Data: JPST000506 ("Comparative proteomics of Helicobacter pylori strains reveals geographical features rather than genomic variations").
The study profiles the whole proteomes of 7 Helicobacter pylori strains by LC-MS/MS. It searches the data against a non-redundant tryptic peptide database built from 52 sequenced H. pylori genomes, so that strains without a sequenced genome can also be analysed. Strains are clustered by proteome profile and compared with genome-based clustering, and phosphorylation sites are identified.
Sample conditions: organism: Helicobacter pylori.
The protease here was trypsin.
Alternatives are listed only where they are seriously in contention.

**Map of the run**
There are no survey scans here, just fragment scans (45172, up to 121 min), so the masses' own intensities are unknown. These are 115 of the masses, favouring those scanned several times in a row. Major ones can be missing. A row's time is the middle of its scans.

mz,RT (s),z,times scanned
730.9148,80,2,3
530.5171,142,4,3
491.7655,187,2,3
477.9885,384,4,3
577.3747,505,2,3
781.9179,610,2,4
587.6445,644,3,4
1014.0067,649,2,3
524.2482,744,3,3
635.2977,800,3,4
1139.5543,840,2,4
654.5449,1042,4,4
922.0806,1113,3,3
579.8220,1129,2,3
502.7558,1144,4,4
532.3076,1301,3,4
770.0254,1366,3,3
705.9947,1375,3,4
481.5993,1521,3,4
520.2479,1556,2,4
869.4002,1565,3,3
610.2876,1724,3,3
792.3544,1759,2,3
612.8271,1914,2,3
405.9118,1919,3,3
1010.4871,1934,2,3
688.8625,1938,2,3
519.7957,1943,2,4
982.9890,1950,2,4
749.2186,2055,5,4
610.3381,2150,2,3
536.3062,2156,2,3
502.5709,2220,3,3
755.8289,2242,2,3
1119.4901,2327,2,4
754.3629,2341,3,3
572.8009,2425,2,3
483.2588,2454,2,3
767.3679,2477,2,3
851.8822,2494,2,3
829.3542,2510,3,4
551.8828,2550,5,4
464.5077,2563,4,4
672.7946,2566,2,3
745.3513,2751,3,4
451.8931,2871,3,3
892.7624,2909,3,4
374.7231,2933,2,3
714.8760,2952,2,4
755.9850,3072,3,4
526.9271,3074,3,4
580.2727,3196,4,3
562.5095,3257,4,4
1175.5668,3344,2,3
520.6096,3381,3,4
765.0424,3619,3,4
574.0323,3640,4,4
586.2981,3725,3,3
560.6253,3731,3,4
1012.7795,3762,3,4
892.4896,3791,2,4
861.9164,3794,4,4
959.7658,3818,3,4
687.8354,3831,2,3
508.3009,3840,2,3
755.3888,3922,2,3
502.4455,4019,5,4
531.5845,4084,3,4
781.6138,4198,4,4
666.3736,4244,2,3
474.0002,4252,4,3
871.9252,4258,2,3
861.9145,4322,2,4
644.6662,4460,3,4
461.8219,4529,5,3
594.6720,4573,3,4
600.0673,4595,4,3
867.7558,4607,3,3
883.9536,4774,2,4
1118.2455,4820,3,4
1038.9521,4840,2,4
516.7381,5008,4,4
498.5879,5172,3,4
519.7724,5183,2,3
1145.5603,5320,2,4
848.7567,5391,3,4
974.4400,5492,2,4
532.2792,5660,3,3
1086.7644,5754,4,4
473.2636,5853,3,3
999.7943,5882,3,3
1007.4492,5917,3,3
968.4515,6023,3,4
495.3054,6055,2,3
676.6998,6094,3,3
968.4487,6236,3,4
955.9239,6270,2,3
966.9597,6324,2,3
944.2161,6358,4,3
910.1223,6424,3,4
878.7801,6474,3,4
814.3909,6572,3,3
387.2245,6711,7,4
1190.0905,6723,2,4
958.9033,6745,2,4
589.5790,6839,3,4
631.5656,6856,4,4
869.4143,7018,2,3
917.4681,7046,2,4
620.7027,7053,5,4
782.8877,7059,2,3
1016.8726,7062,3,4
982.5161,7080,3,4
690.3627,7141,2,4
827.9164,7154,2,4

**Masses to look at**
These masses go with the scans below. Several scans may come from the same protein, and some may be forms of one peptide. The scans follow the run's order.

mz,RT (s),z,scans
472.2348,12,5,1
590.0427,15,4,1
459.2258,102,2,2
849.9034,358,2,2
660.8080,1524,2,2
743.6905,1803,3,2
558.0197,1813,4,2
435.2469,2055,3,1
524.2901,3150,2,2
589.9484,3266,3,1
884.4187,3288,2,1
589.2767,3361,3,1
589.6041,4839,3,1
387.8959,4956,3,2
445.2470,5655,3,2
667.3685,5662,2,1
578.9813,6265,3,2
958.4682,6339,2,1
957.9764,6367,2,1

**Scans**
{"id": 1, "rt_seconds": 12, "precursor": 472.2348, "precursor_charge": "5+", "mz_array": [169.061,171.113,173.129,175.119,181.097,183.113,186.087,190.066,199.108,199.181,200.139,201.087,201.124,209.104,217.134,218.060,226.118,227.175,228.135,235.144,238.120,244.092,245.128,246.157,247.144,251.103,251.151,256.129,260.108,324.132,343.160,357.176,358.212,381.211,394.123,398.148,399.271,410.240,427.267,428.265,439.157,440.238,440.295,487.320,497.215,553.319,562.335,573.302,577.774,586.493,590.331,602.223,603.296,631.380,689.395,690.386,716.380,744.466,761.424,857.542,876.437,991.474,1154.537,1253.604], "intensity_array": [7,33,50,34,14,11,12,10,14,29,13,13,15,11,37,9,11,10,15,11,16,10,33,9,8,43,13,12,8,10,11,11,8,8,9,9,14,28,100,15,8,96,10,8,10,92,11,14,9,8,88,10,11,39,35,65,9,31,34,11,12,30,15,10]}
Annotated peaks: 175.119 [y1], 246.157 [y2], 440.238 [y4], 553.319 [y5], 690.386 [y6], 761.424 [y7], 381.211 [y7²⁺], 876.437 [y8], 991.474 [y9], 1154.537 [y10], 577.774 [y10²⁺], 1253.604 [y11], 200.139 [b2], 427.267 [b4], 590.331 [b5], 689.395 [b6], 183.113 [b2-NH3], 410.240 [b4-NH3], 573.302 [b5-NH3], 399.271 [a4], 562.335 [a5], 171.113 [internal LG], 173.129 [internal TV-CO], 181.097 [internal PT-H2O], 186.087 [internal AN], 190.066 [internal C(cam)G-CO], 199.108 [internal PT], 201.124 [internal TV], 209.104 [internal AH], 218.060 [internal C(cam)G], 228.135 [internal NI], 238.120 [internal GPT-H2O], 251.151 [internal HL], 256.129 [internal GPT], 260.108 [internal VC(cam)], 324.132 [internal DAH], 394.123 [internal YDD], 439.157 [internal DDAH]
Proposed sequence: KANIYVC(cam)GPTVYDDAHLGHAR, probability 99%
From: Cysteine--tRNA ligase (cysS, A0A7K1P206)

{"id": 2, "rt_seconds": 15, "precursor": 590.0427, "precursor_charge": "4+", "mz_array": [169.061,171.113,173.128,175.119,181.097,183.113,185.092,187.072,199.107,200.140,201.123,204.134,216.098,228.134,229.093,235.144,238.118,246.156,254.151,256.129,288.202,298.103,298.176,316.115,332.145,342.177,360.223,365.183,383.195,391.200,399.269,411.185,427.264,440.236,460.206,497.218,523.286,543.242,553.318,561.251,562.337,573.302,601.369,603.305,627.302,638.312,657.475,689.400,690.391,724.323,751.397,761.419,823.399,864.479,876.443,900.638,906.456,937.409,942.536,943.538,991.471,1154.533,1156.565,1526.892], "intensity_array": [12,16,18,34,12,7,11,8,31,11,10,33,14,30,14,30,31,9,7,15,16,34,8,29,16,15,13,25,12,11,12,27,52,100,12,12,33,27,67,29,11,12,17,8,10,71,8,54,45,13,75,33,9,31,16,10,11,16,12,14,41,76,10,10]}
Same neutral mass as scan 1, in a different charge state and at about the same time. Recurring here: that scan's y1, y2, y4, y5, y7, y8, y9 and y10.
Annotated peaks: 175.119 [y1], 246.156 [y2], 440.236 [y4], 553.318 [y5], 761.419 [y7], 876.443 [y8], 991.471 [y9], 1154.533 [y10], 627.302 [y11²⁺], 200.140 [b2], 427.264 [b4], 689.400 [b6], 906.456 [b8], 183.113 [b2-NH3], 573.302 [b5-NH3], 399.269 [a4], 238.118 [internal GPT-H2O], 256.129 [internal GPT], 298.176 [internal PTV], 391.200 [internal NIY]
Proposed sequence: KANIYVC(cam)GPTVYDDAHLGHAR, probability 99%
From: Cysteine--tRNA ligase (cysS, A0A7K1P206)

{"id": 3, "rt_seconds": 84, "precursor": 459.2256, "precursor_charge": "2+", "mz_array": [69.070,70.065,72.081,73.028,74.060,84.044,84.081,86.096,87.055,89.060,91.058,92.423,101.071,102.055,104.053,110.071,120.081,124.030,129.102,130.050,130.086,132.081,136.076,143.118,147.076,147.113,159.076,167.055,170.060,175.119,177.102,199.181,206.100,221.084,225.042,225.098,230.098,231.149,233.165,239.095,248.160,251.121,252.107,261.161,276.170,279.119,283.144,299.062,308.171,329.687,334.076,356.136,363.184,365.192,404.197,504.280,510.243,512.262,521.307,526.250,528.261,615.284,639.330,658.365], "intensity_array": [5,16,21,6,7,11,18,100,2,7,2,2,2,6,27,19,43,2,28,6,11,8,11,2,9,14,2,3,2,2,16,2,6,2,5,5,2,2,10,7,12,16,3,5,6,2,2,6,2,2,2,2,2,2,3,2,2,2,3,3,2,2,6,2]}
Annotated peaks: 147.113 [y1], 248.160 [y2], 363.184 [y3], 526.250 [y4], 639.330 [y5], 279.119 [b2], 129.102 [y1-H2O], 130.086 [y1-NH3], 251.121 [a2], 233.165 [internal FI-CO], 261.161 [internal FI], 74.060 [T immonium], 84.081 [K-NH3 immonium], 86.096 [L/I immonium], 104.053 [M immonium], 120.081 [F immonium], 136.076 [Y immonium]
Proposed sequence: MFIYDTK, probability 98%
From: Cysteine--tRNA ligase (cysS, A0A7K1P206)

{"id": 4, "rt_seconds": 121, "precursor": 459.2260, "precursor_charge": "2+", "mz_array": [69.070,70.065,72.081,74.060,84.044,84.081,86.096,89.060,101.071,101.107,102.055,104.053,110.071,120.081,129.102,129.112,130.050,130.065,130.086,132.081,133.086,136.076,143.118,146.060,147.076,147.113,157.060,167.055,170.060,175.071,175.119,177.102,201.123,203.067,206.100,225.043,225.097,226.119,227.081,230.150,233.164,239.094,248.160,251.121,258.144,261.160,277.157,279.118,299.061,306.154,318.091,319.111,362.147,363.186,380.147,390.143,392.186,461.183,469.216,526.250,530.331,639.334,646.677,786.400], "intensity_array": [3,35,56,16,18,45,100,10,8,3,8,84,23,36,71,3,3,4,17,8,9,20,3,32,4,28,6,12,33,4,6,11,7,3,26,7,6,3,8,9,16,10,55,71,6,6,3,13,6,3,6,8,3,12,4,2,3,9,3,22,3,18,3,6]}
Same precursor as scan 3. The peaks in common include that scan's b2, y1, y2, y3, y4 and y5.
Annotated peaks: 147.113 [y1], 248.160 [y2], 363.186 [y3], 526.250 [y4], 639.334 [y5], 786.400 [y6], 279.118 [b2], 129.102 [y1-H2O], 130.086 [y1-NH3], 230.150 [y2-H2O], 251.121 [a2], 233.164 [internal FI-CO], 261.160 [internal FI], 277.157 [internal IY], 380.147 [internal YDT], 74.060 [T immonium], 84.081 [K-NH3 immonium], 86.096 [L/I immonium], 101.107 [K immonium], 104.053 [M immonium], 120.081 [F immonium], 136.076 [Y immonium]
Proposed sequence: MFIYDTK, probability 99%
From: Cysteine--tRNA ligase (cysS, A0A7K1P206)

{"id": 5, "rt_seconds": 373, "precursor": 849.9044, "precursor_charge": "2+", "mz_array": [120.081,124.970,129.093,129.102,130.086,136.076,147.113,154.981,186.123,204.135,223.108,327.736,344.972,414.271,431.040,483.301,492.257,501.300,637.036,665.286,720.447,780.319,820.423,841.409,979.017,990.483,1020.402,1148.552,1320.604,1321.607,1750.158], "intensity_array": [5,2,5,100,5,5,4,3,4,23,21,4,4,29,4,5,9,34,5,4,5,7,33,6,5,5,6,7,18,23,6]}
Annotated peaks: 147.113 [y1], 204.135 [y2], 414.271 [y4], 501.300 [y5], 820.423 [y8], 1148.552 [y11], 1320.604 [y13], 665.286 [b6], 780.319 [b7], 129.102 [y1-H2O], 130.086 [y1-NH3], 186.123 [y2-H2O], 483.301 [y5-H2O], 223.108 [a2], 120.081 [F immonium], 136.076 [Y immonium], 1321.607 [y13 M+1]
Proposed sequence: SYKGDNDVGFDSPLGK, probability 99%
From: Cysteine--tRNA ligase (cysS, A0A7K1P206)

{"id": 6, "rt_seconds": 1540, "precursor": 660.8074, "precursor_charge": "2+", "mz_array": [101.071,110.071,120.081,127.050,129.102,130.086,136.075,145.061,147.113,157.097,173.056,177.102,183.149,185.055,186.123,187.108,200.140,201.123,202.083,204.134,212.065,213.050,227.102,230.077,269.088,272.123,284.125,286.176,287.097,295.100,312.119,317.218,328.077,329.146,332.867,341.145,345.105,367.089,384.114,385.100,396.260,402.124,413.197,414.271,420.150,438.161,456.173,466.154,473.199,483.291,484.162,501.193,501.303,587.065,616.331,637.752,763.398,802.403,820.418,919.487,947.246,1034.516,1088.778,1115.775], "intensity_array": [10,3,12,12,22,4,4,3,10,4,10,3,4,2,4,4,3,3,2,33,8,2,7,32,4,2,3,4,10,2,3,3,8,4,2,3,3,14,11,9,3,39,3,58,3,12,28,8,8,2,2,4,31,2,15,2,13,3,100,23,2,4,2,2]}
Against scan 5, this peptide measures about 378.19 Da lighter. Shared peaks include scan 5's y1, y2, y4, y5 and y8. Shifted by that mass: scan 5's b6 to 287.097 (b3 here), b7 to 402.124 (b4 here).
Annotated peaks: 147.113 [y1], 204.134 [y2], 317.218 [y3], 414.271 [y4], 501.303 [y5], 616.331 [y6], 763.398 [y7], 820.418 [y8], 919.487 [y9], 1034.516 [y10], 173.056 [b2], 287.097 [b3], 402.124 [b4], 501.193 [b5], 129.102 [y1-H2O], 130.086 [y1-NH3], 186.123 [y2-H2O], 187.108 [y2-NH3], 396.260 [y4-H2O], 483.291 [y5-H2O], 802.403 [y8-H2O], 269.088 [b3-H2O], 384.114 [b4-H2O], 385.100 [b4-NH3], 484.162 [b5-NH3], 145.061 [a2], 473.199 [a5], 157.097 [internal VG], 202.083 [internal DN-CO], 230.077 [internal DN], 272.123 [internal DVG], 329.146 [internal NDV], 345.105 [internal DND], 120.081 [F immonium]
Proposed sequence: GDNDVGFDSPLGK, probability 99%
From: Cysteine--tRNA ligase (cysS, A0A7K1P206)

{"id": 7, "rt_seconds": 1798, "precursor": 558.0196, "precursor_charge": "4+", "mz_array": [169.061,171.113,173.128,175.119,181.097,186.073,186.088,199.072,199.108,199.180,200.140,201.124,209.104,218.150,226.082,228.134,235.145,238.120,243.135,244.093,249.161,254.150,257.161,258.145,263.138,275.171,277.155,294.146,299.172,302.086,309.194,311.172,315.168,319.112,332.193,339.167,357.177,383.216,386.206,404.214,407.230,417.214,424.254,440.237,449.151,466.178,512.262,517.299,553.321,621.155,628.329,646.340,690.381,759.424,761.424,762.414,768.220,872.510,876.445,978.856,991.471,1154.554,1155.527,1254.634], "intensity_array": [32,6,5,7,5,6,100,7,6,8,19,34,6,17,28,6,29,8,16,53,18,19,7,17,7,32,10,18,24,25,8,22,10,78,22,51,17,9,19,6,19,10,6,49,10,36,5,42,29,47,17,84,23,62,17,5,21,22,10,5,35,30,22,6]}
Compared with scan 1, this peptide measures about 128.09 Da lighter. Shared peaks include that scan's y1, y4, y5, y6, y7, y8 and y9. Moved by the same mass: scan 1's b4 to 299.172 (b3 here).
Annotated peaks: 175.119 [y1], 383.216 [y3], 440.237 [y4], 553.321 [y5], 690.381 [y6], 761.424 [y7], 876.445 [y8], 991.471 [y9], 186.088 [b2], 299.172 [b3], 169.061 [b2-NH3]
Proposed sequence: ANIYVC(cam)GPTVYDDAHLGHAR, probability 99%
From: Cysteine--tRNA ligase (cysS, A0A7K1P206)

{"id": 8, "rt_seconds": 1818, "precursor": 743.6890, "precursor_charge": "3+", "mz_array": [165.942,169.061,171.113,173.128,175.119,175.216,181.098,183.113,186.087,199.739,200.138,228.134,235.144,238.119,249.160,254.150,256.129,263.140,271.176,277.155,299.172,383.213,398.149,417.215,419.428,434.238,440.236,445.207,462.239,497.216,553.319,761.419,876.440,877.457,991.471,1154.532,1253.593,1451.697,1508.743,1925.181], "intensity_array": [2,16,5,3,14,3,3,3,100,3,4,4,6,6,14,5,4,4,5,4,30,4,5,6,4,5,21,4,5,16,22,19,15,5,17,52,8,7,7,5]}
Same neutral mass as scan 7, in a different charge state and at about the same time. Recurring here: that scan's b3, y1, y3, y4, y5, y7, y8 and y9.
Annotated peaks: 175.119 [y1], 383.213 [y3], 440.236 [y4], 553.319 [y5], 761.419 [y7], 876.440 [y8], 991.471 [y9], 1154.532 [y10], 1253.593 [y11], 1451.697 [y13], 1508.743 [y14], 186.087 [b2], 299.172 [b3], 462.239 [b4], 169.061 [b2-NH3], 445.207 [b4-NH3], 271.176 [a3], 434.238 [a4], 171.113 [internal LG], 200.138 [internal NI-CO], 228.134 [internal NI], 235.144 [internal YV-CO], 238.119 [internal GPT-H2O], 249.160 [internal IY-CO], 256.129 [internal GPT], 263.140 [internal YV], 277.155 [internal IY]
Proposed sequence: ANIYVC(cam)GPTVYDDAHLGHAR, probability 99%
From: Cysteine--tRNA ligase (cysS, A0A7K1P206)

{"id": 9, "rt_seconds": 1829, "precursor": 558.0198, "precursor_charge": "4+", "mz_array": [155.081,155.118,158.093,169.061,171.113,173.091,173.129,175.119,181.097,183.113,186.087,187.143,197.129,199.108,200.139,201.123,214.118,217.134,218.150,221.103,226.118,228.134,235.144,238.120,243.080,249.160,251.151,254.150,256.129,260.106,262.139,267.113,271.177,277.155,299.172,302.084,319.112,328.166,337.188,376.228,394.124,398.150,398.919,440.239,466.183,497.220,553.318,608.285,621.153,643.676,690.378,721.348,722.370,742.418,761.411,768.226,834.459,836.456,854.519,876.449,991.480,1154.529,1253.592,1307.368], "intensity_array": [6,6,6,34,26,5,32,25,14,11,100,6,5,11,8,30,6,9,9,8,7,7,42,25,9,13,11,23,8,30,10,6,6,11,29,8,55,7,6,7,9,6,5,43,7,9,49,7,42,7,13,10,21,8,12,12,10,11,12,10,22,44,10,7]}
The same precursor as scan 7. Recurring here: scan 7's b3, y1, y4, y5, y6, y7, y8 and y9.
Annotated peaks: 175.119 [y1], 440.239 [y4], 553.318 [y5], 690.378 [y6], 761.411 [y7], 876.449 [y8], 991.480 [y9], 1154.529 [y10], 1253.592 [y11], 186.087 [b2], 299.172 [b3], 721.348 [b6], 169.061 [b2-NH3], 158.093 [a2], 271.177 [a3], 238.120 [internal GPT-H2O], 256.129 [internal GPT], 394.124 [internal YDD]
Proposed sequence: ANIYVC(cam)GPTVYDDAHLGHAR, probability 99%
From: Cysteine--tRNA ligase (cysS, A0A7K1P206)

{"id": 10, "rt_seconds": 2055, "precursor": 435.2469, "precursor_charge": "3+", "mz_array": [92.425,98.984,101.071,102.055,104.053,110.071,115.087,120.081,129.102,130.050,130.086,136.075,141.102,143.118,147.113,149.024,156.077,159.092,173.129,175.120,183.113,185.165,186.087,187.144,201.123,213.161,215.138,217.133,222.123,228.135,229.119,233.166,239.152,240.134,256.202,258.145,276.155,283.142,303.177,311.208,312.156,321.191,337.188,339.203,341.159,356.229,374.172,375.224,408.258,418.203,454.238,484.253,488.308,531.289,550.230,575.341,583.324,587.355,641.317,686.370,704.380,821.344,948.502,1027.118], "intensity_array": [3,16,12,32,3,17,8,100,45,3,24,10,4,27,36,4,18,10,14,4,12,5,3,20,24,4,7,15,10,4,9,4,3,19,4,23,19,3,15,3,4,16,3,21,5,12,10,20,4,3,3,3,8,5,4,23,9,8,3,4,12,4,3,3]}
Annotated peaks: 147.113 [y1], 276.155 [y2], 375.224 [y3], 488.308 [y4], 575.341 [y5], 704.380 [y6], 948.502 [y8], 356.229 [b3], 129.102 [y1-H2O], 130.086 [y1-NH3], 258.145 [y2-H2O], 686.370 [y6-H2O], 239.152 [b2-H2O], 240.134 [b2-NH3], 120.081 [b2-H2O²⁺], 339.203 [b3-NH3], 583.324 [b5-NH3], 101.071 [a1], 173.129 [internal SL-CO], 183.113 [internal SL-H2O], 185.165 [internal LV-CO], 201.123 [internal SL], 213.161 [internal LV], 229.119 [internal VE], 374.172 [internal PFE], 102.055 [E immonium]
Proposed sequence: QKVPFESLVEK, probability 99%
From: a variant or close relative of Cysteine--tRNA ligase (cysS, A0A7K1P206)

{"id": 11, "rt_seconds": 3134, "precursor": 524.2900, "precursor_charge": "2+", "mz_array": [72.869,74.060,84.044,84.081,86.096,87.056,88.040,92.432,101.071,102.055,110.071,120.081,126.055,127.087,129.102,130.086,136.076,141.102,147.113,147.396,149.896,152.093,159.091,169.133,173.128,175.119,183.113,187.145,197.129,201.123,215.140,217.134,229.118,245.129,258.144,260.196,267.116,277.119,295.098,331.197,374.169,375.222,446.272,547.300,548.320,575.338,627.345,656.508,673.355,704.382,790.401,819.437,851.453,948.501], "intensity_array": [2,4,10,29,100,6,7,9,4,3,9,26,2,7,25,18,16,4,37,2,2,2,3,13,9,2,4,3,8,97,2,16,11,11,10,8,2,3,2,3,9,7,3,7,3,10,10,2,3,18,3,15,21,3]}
Against scan 10, this peptide measures about 256.15 Da lighter. Shared peaks include scan 10's y1, y3, y5, y6 and y8.
Annotated peaks: 147.113 [y1], 375.222 [y3], 575.338 [y5], 704.382 [y6], 851.453 [y7], 948.501 [y8], 197.129 [b2], 673.355 [b6], 129.102 [y1-H2O], 130.086 [y1-NH3], 258.144 [y2-H2O], 169.133 [a2], 173.128 [internal SL-CO], 183.113 [internal SL-H2O], 201.123 [internal SL], 217.134 [internal PF-CO], 229.118 [internal VE], 245.129 [internal PF], 277.119 [internal FE], 374.169 [internal PFE], 84.044 [E-H2O immonium], 84.081 [K-NH3 immonium], 86.096 [L/I immonium], 102.055 [E immonium], 120.081 [F immonium]
Proposed sequence: VPFESLVEK, probability 99%
From: a variant or close relative of Cysteine--tRNA ligase (cysS, A0A7K1P206)

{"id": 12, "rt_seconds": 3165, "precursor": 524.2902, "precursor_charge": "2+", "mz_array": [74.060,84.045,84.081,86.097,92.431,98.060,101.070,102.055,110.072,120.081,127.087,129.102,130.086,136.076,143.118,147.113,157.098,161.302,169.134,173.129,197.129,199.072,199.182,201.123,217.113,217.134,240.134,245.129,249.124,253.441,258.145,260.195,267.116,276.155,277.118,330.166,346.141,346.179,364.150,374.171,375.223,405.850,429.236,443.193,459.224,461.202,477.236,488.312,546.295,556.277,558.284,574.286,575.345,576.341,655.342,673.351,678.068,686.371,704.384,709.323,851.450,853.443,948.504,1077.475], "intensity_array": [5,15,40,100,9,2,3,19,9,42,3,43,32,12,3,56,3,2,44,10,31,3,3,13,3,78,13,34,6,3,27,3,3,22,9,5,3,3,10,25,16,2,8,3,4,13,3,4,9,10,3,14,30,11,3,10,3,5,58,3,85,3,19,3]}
Same precursor as scan 11. Shared peaks include that scan's b2, b6, y1, y3, y5, y6, y7 and y8.
Annotated peaks: 147.113 [y1], 276.155 [y2], 375.223 [y3], 488.312 [y4], 575.345 [y5], 704.384 [y6], 851.450 [y7], 948.504 [y8], 197.129 [b2], 673.351 [b6], 129.102 [y1-H2O], 130.086 [y1-NH3], 258.145 [y2-H2O], 686.371 [y6-H2O], 655.342 [b6-H2O], 169.134 [a2], 173.129 [internal SL-CO], 201.123 [internal SL], 217.134 [internal PF-CO], 245.129 [internal PF], 249.124 [internal FE-CO], 277.118 [internal FE], 330.166 [internal ESL], 346.141 [internal FES-H2O], 364.150 [internal FES], 374.171 [internal PFE], 429.236 [internal ESLV], 461.202 [internal PFES], 477.236 [internal FESL], 574.286 [internal PFESL], 84.045 [E-H2O immonium], 84.081 [K-NH3 immonium], 86.097 [L/I immonium], 102.055 [E immonium], 120.081 [F immonium]
Proposed sequence: VPFESLVEK, probability 99%
From: a variant or close relative of Cysteine--tRNA ligase (cysS, A0A7K1P206)

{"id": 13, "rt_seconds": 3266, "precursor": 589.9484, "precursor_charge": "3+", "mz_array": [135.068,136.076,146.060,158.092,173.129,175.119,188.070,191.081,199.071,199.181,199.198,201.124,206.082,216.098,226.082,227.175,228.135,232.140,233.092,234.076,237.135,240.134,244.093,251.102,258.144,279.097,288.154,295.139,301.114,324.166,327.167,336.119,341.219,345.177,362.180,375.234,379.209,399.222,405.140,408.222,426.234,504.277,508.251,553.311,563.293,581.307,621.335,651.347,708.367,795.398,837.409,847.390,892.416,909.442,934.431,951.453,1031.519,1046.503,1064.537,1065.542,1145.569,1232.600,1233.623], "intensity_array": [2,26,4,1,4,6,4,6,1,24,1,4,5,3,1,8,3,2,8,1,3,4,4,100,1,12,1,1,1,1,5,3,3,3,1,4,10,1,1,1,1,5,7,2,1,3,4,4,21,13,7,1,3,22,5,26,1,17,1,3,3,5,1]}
Annotated peaks: 175.119 [y1], 232.140 [y2], 379.209 [y3], 508.251 [y4], 621.335 [y5], 708.367 [y6], 795.398 [y7], 909.442 [y8], 1046.503 [y9], 1145.569 [y10], 1232.600 [y11], 279.097 [b2], 336.119 [b3], 158.092 [y1-NH3], 362.180 [y3-NH3], 892.416 [y8-NH3], 405.140 [b4-H2O], 251.102 [a2], 173.129 [internal SL-CO], 201.124 [internal SL], 237.135 [internal VH], 240.134 [internal GSL-H2O], 258.144 [internal GSL], 288.154 [internal SLS], 324.166 [internal SVH], 345.177 [internal GSLS], 136.076 [Y immonium]
Proposed sequence: DYGSLSVHNSSIEFGR, probability 99%
From: Cysteine--tRNA ligase (cysS, A0A7K1P206)
Looks chimeric with: LLNEGFESLR, charge 2, m/z 589.31; its peaks: 227.175 [b2], 341.219 [b3], 375.234 [y3], 504.277 [y4], 651.347 [y5], 837.409 [y7], 951.453 [y8], 1064.537 [y9]

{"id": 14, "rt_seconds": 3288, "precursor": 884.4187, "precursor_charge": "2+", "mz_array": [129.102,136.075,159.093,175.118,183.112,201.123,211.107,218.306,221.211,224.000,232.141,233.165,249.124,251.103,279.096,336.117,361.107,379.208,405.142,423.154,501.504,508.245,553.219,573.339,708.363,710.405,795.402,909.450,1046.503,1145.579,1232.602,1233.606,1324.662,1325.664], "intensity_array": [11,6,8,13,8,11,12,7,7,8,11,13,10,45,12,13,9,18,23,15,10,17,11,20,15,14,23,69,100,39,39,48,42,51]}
Same neutral mass as scan 13, at another charge and at about the same time. Shared peaks include that scan's y3, y4, y6, y7, y8, y9, y10 and y11.
Annotated peaks: 175.118 [y1], 232.141 [y2], 379.208 [y3], 508.245 [y4], 708.363 [y6], 795.402 [y7], 909.450 [y8], 1046.503 [y9], 1145.579 [y10], 1232.602 [y11], 279.096 [b2], 336.117 [b3], 423.154 [b4], 405.142 [b4-H2O], 251.103 [a2], 183.112 [internal SL-H2O], 201.123 [internal SL], 136.075 [Y immonium], 1233.606 [y11 M+1]
Proposed sequence: DYGSLSVHNSSIEFGR, probability 99%
From: Cysteine--tRNA ligase (cysS, A0A7K1P206)

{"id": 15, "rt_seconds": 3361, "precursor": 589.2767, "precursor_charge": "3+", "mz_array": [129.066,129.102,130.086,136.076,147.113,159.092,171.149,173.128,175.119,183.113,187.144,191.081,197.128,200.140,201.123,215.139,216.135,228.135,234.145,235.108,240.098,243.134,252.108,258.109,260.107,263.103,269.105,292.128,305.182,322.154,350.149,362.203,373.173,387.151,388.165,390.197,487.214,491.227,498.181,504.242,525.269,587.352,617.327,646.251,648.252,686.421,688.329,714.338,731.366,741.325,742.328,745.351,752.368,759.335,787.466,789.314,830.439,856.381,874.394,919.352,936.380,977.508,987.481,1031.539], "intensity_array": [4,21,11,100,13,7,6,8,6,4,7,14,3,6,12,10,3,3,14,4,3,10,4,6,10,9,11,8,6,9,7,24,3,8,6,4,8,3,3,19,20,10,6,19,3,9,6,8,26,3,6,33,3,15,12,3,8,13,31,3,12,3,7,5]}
Annotated peaks: 147.113 [y1], 390.197 [y3], 504.242 [y4], 617.327 [y5], 731.366 [y6], 830.439 [y7], 977.508 [y8], 350.149 [b2], 789.314 [b6], 936.380 [b7], 129.102 [y1-H2O], 130.086 [y1-NH3], 373.173 [y3-NH3], 487.214 [y4-NH3], 714.338 [y6-NH3], 919.352 [b7-NH3], 322.154 [a2], 136.076 [Y immonium], 159.092 [W immonium]
Proposed sequence: YWMHNGFVNINNEK, probability 99%
From: Cysteine--tRNA ligase (cysS, A0A7K1P206)

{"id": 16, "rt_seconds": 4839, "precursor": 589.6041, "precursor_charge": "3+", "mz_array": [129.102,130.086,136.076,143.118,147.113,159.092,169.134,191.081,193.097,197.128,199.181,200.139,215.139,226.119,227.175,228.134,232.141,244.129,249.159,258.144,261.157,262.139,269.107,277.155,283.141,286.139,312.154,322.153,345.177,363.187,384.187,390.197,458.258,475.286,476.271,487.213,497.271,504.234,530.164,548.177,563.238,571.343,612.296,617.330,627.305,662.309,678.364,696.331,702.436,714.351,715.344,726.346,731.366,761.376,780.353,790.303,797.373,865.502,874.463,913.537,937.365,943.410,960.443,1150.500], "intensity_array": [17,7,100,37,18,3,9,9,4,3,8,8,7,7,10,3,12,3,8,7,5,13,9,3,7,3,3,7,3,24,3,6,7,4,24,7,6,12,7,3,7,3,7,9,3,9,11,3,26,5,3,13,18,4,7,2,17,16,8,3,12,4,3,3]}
Against scan 15, this peptide measures about 0.98 Da heavier. Recurring here: that scan's y1, y3, y4, y5 and y6. Moved by the same mass: that scan's b6 to 790.303, b7 to 937.365.
Annotated peaks: 147.113 [y1], 390.197 [y3], 504.234 [y4], 617.330 [y5], 731.366 [y6], 790.303 [b6], 937.365 [b7], 1150.500 [b9], 129.102 [y1-H2O], 130.086 [y1-NH3], 258.144 [y2-H2O], 487.213 [y4-NH3], 714.351 [y6-NH3], 322.153 [a2], 136.076 [Y immonium], 159.092 [W immonium]
Proposed sequence: YWMHN(deam)GFVNINNEK, probability 90%
From: Cysteine--tRNA ligase (cysS, A0A7K1P206)

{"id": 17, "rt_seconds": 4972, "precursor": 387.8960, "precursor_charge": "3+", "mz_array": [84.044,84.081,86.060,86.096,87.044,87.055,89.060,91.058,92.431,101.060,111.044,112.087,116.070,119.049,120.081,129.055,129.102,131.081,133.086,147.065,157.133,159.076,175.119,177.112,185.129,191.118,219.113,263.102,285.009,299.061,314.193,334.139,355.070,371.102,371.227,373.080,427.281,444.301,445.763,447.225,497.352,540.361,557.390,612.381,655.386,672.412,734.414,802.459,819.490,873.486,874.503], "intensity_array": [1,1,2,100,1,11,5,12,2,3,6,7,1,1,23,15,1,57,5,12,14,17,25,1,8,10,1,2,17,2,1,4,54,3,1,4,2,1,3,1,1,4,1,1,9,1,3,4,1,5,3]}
Annotated peaks: 175.119 [y1], 444.301 [y3], 557.390 [y4], 672.412 [y5], 819.490 [y6], 445.763 [y7²⁺], 159.076 [b2], 314.193 [y2-NH3], 427.281 [y3-NH3], 540.361 [y4-NH3], 655.386 [y5-NH3], 802.459 [y6-NH3], 873.486 [y7-NH3], 131.081 [a2], 157.133 [internal AI-CO], 185.129 [internal AI], 191.118 [internal AF-CO], 219.113 [internal AF], 263.102 [internal FD], 334.139 [internal AFD], 447.225 [internal IAFD], 86.096 [L/I immonium], 112.087 [R-NH3 immonium], 120.081 [F immonium]
Proposed sequence: SAIAFDLLRR, probability 99%
From: Cysteine--tRNA ligase (cysS, A0A7K1P206)

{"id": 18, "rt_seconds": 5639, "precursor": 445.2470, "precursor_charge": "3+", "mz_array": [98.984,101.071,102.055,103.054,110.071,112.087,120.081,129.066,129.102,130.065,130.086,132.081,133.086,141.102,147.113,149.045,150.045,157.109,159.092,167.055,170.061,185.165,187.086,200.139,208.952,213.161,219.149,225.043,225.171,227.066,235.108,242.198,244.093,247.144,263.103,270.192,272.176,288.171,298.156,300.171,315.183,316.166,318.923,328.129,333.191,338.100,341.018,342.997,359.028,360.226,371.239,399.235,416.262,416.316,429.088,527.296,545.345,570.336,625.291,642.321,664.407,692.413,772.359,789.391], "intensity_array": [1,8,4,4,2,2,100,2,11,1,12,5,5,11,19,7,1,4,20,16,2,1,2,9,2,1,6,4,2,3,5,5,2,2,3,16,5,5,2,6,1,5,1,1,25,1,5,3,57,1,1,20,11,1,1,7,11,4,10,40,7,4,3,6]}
Annotated peaks: 147.113 [y1], 333.191 [y2], 545.345 [y4], 692.413 [y5], 270.192 [b2], 399.235 [b3], 527.296 [b4], 642.321 [b5], 789.391 [b6], 129.102 [y1-H2O], 130.086 [y1-NH3], 315.183 [y2-H2O], 316.166 [y2-NH3], 625.291 [b5-NH3], 772.359 [b6-NH3], 242.198 [a2], 371.239 [a3], 185.165 [internal VL-CO], 213.161 [internal VL], 219.149 [internal FV-CO], 235.108 [internal DF-CO], 244.093 [internal QD], 247.144 [internal FV], 263.103 [internal DF], 272.176 [internal LW-CO], 300.171 [internal LW], 360.226 [internal FVL], 101.071 [Q immonium], 102.055 [E immonium], 112.087 [R-NH3 immonium], 120.081 [F immonium], 159.092 [W immonium]
Proposed sequence: RLEQDFVLWK, probability 99%
From: Cysteine--tRNA ligase (cysS, A0A7K1P206)

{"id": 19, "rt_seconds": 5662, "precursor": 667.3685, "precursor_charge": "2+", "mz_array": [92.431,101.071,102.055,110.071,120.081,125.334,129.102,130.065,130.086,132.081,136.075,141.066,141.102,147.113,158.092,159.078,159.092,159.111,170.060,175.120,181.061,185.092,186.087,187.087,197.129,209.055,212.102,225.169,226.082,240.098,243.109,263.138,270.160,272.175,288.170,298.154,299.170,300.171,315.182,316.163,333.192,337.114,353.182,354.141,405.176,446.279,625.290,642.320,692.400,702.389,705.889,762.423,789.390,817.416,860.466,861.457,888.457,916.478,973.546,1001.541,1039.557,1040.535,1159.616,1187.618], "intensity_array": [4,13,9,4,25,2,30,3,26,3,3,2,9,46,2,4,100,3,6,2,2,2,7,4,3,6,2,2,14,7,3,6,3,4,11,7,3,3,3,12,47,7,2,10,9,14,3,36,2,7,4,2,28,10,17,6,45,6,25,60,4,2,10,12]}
The same neutral mass as scan 18, in a different charge state and at about the same time. The peaks in common include scan 18's b5, b6, y1 and y2.
Annotated peaks: 147.113 [y1], 333.192 [y2], 446.279 [y3], 642.320 [b5], 789.390 [b6], 888.457 [b7], 1001.541 [b8], 1187.618 [b9], 129.102 [y1-H2O], 130.086 [y1-NH3], 315.182 [y2-H2O], 316.163 [y2-NH3], 1159.616 [y9-H2O], 625.290 [b5-NH3], 860.466 [a7], 973.546 [a8], 272.175 [internal LW-CO], 300.171 [internal LW], 101.071 [Q immonium], 102.055 [E immonium], 120.081 [F immonium], 159.092 [W immonium]
Proposed sequence: RLEQDFVLWK, probability 99%
From: Cysteine--tRNA ligase (cysS, A0A7K1P206)

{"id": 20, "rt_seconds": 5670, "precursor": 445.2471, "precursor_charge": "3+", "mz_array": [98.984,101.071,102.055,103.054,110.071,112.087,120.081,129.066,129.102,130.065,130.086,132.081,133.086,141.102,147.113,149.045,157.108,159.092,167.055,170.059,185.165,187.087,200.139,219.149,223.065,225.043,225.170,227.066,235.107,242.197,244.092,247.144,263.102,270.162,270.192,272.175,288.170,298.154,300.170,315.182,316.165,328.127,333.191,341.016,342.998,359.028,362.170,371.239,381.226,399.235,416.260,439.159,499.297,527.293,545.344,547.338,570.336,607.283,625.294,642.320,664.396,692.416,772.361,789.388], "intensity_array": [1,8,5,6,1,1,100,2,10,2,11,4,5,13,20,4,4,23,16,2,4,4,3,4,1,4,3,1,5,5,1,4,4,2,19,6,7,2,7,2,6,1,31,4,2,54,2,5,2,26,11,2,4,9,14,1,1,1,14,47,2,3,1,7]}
The same precursor as scan 18. The peaks in common include that scan's b3, b4, b5, b6, y1, y2, y4 and y5.
Annotated peaks: 147.113 [y1], 333.191 [y2], 545.344 [y4], 692.416 [y5], 270.192 [b2], 399.235 [b3], 527.293 [b4], 642.320 [b5], 789.388 [b6], 129.102 [y1-H2O], 130.086 [y1-NH3], 315.182 [y2-H2O], 316.165 [y2-NH3], 381.226 [b3-H2O], 625.294 [b5-NH3], 772.361 [b6-NH3], 242.197 [a2], 371.239 [a3], 499.297 [a4], 219.149 [internal FV-CO], 235.107 [internal DF-CO], 244.092 [internal QD], 247.144 [internal FV], 263.102 [internal DF], 272.175 [internal LW-CO], 300.170 [internal LW], 362.170 [internal DFV], 101.071 [Q immonium], 102.055 [E immonium], 112.087 [R-NH3 immonium], 120.081 [F immonium], 159.092 [W immonium]
Proposed sequence: RLEQDFVLWK, probability 99%
From: Cysteine--tRNA ligase (cysS, A0A7K1P206)

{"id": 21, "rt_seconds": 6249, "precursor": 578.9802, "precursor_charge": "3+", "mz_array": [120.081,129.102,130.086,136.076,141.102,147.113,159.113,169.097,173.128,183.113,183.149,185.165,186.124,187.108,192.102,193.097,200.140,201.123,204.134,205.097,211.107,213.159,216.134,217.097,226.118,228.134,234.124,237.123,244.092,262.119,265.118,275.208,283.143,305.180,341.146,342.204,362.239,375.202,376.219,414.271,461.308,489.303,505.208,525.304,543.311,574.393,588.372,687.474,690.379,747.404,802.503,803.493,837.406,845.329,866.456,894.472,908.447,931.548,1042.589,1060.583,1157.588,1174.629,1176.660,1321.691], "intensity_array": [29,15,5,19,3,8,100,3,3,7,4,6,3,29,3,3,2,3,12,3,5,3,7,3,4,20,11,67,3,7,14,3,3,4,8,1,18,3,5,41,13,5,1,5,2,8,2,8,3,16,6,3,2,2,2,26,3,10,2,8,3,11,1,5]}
Annotated peaks: 147.113 [y1], 275.208 [y2], 362.239 [y3], 461.308 [y4], 574.393 [y5], 687.474 [y6], 802.503 [y7], 931.548 [y8], 1060.583 [y9], 1174.629 [y10], 1321.691 [y11], 187.108 [b2], 129.102 [y1-H2O], 130.086 [y1-NH3], 169.097 [b2-H2O], 159.113 [a2], 185.165 [internal VL-CO], 200.140 [internal LN-CO], 213.159 [internal VL], 216.134 [internal SK], 228.134 [internal LN], 234.124 [internal NF-CO], 244.092 [internal NE], 262.119 [internal NF], 342.204 [internal DLL], 375.202 [internal LNF], 505.208 [internal NFNE], 120.081 [F immonium]
Proposed sequence: SVLNFNEEDLLVSKK, probability 99%
From: Cysteine--tRNA ligase (cysS, A0A7K1P206)

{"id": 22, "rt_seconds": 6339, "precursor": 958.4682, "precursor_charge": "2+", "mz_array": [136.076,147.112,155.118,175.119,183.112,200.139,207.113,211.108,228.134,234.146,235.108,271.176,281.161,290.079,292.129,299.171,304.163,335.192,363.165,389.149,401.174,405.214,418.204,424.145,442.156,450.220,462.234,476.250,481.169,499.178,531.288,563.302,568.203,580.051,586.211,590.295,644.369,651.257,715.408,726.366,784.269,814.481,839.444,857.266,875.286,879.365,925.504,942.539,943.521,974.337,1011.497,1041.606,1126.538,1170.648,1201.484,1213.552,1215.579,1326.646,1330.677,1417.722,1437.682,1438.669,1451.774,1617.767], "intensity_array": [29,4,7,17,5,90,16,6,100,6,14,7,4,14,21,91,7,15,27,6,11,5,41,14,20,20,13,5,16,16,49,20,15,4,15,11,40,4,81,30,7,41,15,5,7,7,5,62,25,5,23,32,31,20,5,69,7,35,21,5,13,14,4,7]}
Annotated peaks: 147.112 [y1], 234.146 [y2], 335.192 [y3], 450.220 [y4], 563.302 [y5], 726.366 [y6], 839.444 [y7], 1011.497 [y9], 1617.767 [y14], 228.134 [b2], 299.171 [b3], 462.234 [b4], 1437.682 [y13-NH3], 211.108 [b2-NH3], 281.161 [b3-H2O], 200.139 [a2], 271.176 [a3], 136.076 [Y immonium]
Proposed sequence: NIAYEISNGDIYLDTSK, probability 99%
From: Cysteine--tRNA ligase (cysS, A0A7K1P206) (or a close relative)

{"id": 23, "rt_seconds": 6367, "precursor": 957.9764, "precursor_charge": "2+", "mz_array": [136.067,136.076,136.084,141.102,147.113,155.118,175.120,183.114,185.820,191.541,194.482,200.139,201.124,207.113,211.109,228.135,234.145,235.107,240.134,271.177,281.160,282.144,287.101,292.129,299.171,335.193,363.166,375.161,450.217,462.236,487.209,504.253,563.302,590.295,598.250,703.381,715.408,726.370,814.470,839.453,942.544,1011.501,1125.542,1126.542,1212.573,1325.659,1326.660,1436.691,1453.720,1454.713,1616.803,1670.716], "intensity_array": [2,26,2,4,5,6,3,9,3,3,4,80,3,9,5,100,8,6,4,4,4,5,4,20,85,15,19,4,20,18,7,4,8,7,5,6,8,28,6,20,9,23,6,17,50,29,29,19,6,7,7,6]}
Annotated peaks: 147.113 [y1], 234.145 [y2], 335.193 [y3], 450.217 [y4], 563.302 [y5], 726.370 [y6], 839.453 [y7], 1011.501 [y9], 1125.542 [y10], 1212.573 [y11], 1325.659 [y12], 1453.720 [y13], 228.135 [b2], 299.171 [b3], 462.236 [b4], 590.295 [b5], 703.381 [b6], 1436.691 [y13-NH3], 211.109 [b2-NH3], 281.160 [b3-H2O], 282.144 [b3-NH3], 200.139 [a2], 271.177 [a3], 183.114 [internal IS-H2O], 201.124 [internal IS], 207.113 [internal AY-CO], 235.107 [internal AY], 287.101 [internal NGD], 292.129 [internal YQ], 363.166 [internal AYQ], 136.076 [Y immonium], 1326.660 [y12 M+1], 1454.713 [y13 M+1]
Proposed sequence: NIAYQISNGDIYLDTSK, probability 99%
From: Cysteine--tRNA ligase (cysS, A0A7K1P206)

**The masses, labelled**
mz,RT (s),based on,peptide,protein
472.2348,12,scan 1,KANIYVC(cam)GPTVYDDAHLGHAR,cysS
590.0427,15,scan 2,KANIYVC(cam)GPTVYDDAHLGHAR,cysS
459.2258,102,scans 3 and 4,MFIYDTK,cysS
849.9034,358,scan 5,SYKGDNDVGFDSPLGK,cysS
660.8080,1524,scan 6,GDNDVGFDSPLGK,cysS
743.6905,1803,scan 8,ANIYVC(cam)GPTVYDDAHLGHAR,cysS
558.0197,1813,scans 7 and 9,ANIYVC(cam)GPTVYDDAHLGHAR,cysS
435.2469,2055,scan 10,QKVPFESLVEK,a variant or close relative of cysS
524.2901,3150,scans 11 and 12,VPFESLVEK,a variant or close relative of cysS
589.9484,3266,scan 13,DYGSLSVHNSSIEFGR,cysS
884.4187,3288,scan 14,DYGSLSVHNSSIEFGR,cysS
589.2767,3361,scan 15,YWMHNGFVNINNEK,cysS
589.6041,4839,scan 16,YWMHN(deam)GFVNINNEK,cysS
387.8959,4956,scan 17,SAIAFDLLRR,cysS
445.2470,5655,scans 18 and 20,RLEQDFVLWK,cysS
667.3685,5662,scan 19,RLEQDFVLWK,cysS
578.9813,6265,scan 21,SVLNFNEEDLLVSKK,cysS
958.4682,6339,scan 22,NIAYEISNGDIYLDTSK,cysS (or a close relative)
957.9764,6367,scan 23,NIAYQISNGDIYLDTSK,cysS

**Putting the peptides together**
- Scans 1, 2, 3, 4, 5, 6, 7, 8, 9, 10, 11, 12, 13, 14, 15, 16, 17, 18, 19, 20, 21, 22 and 23: 14 peptides of Cysteine--tRNA ligase (cysS, A0A7K1P206) or of its close relatives.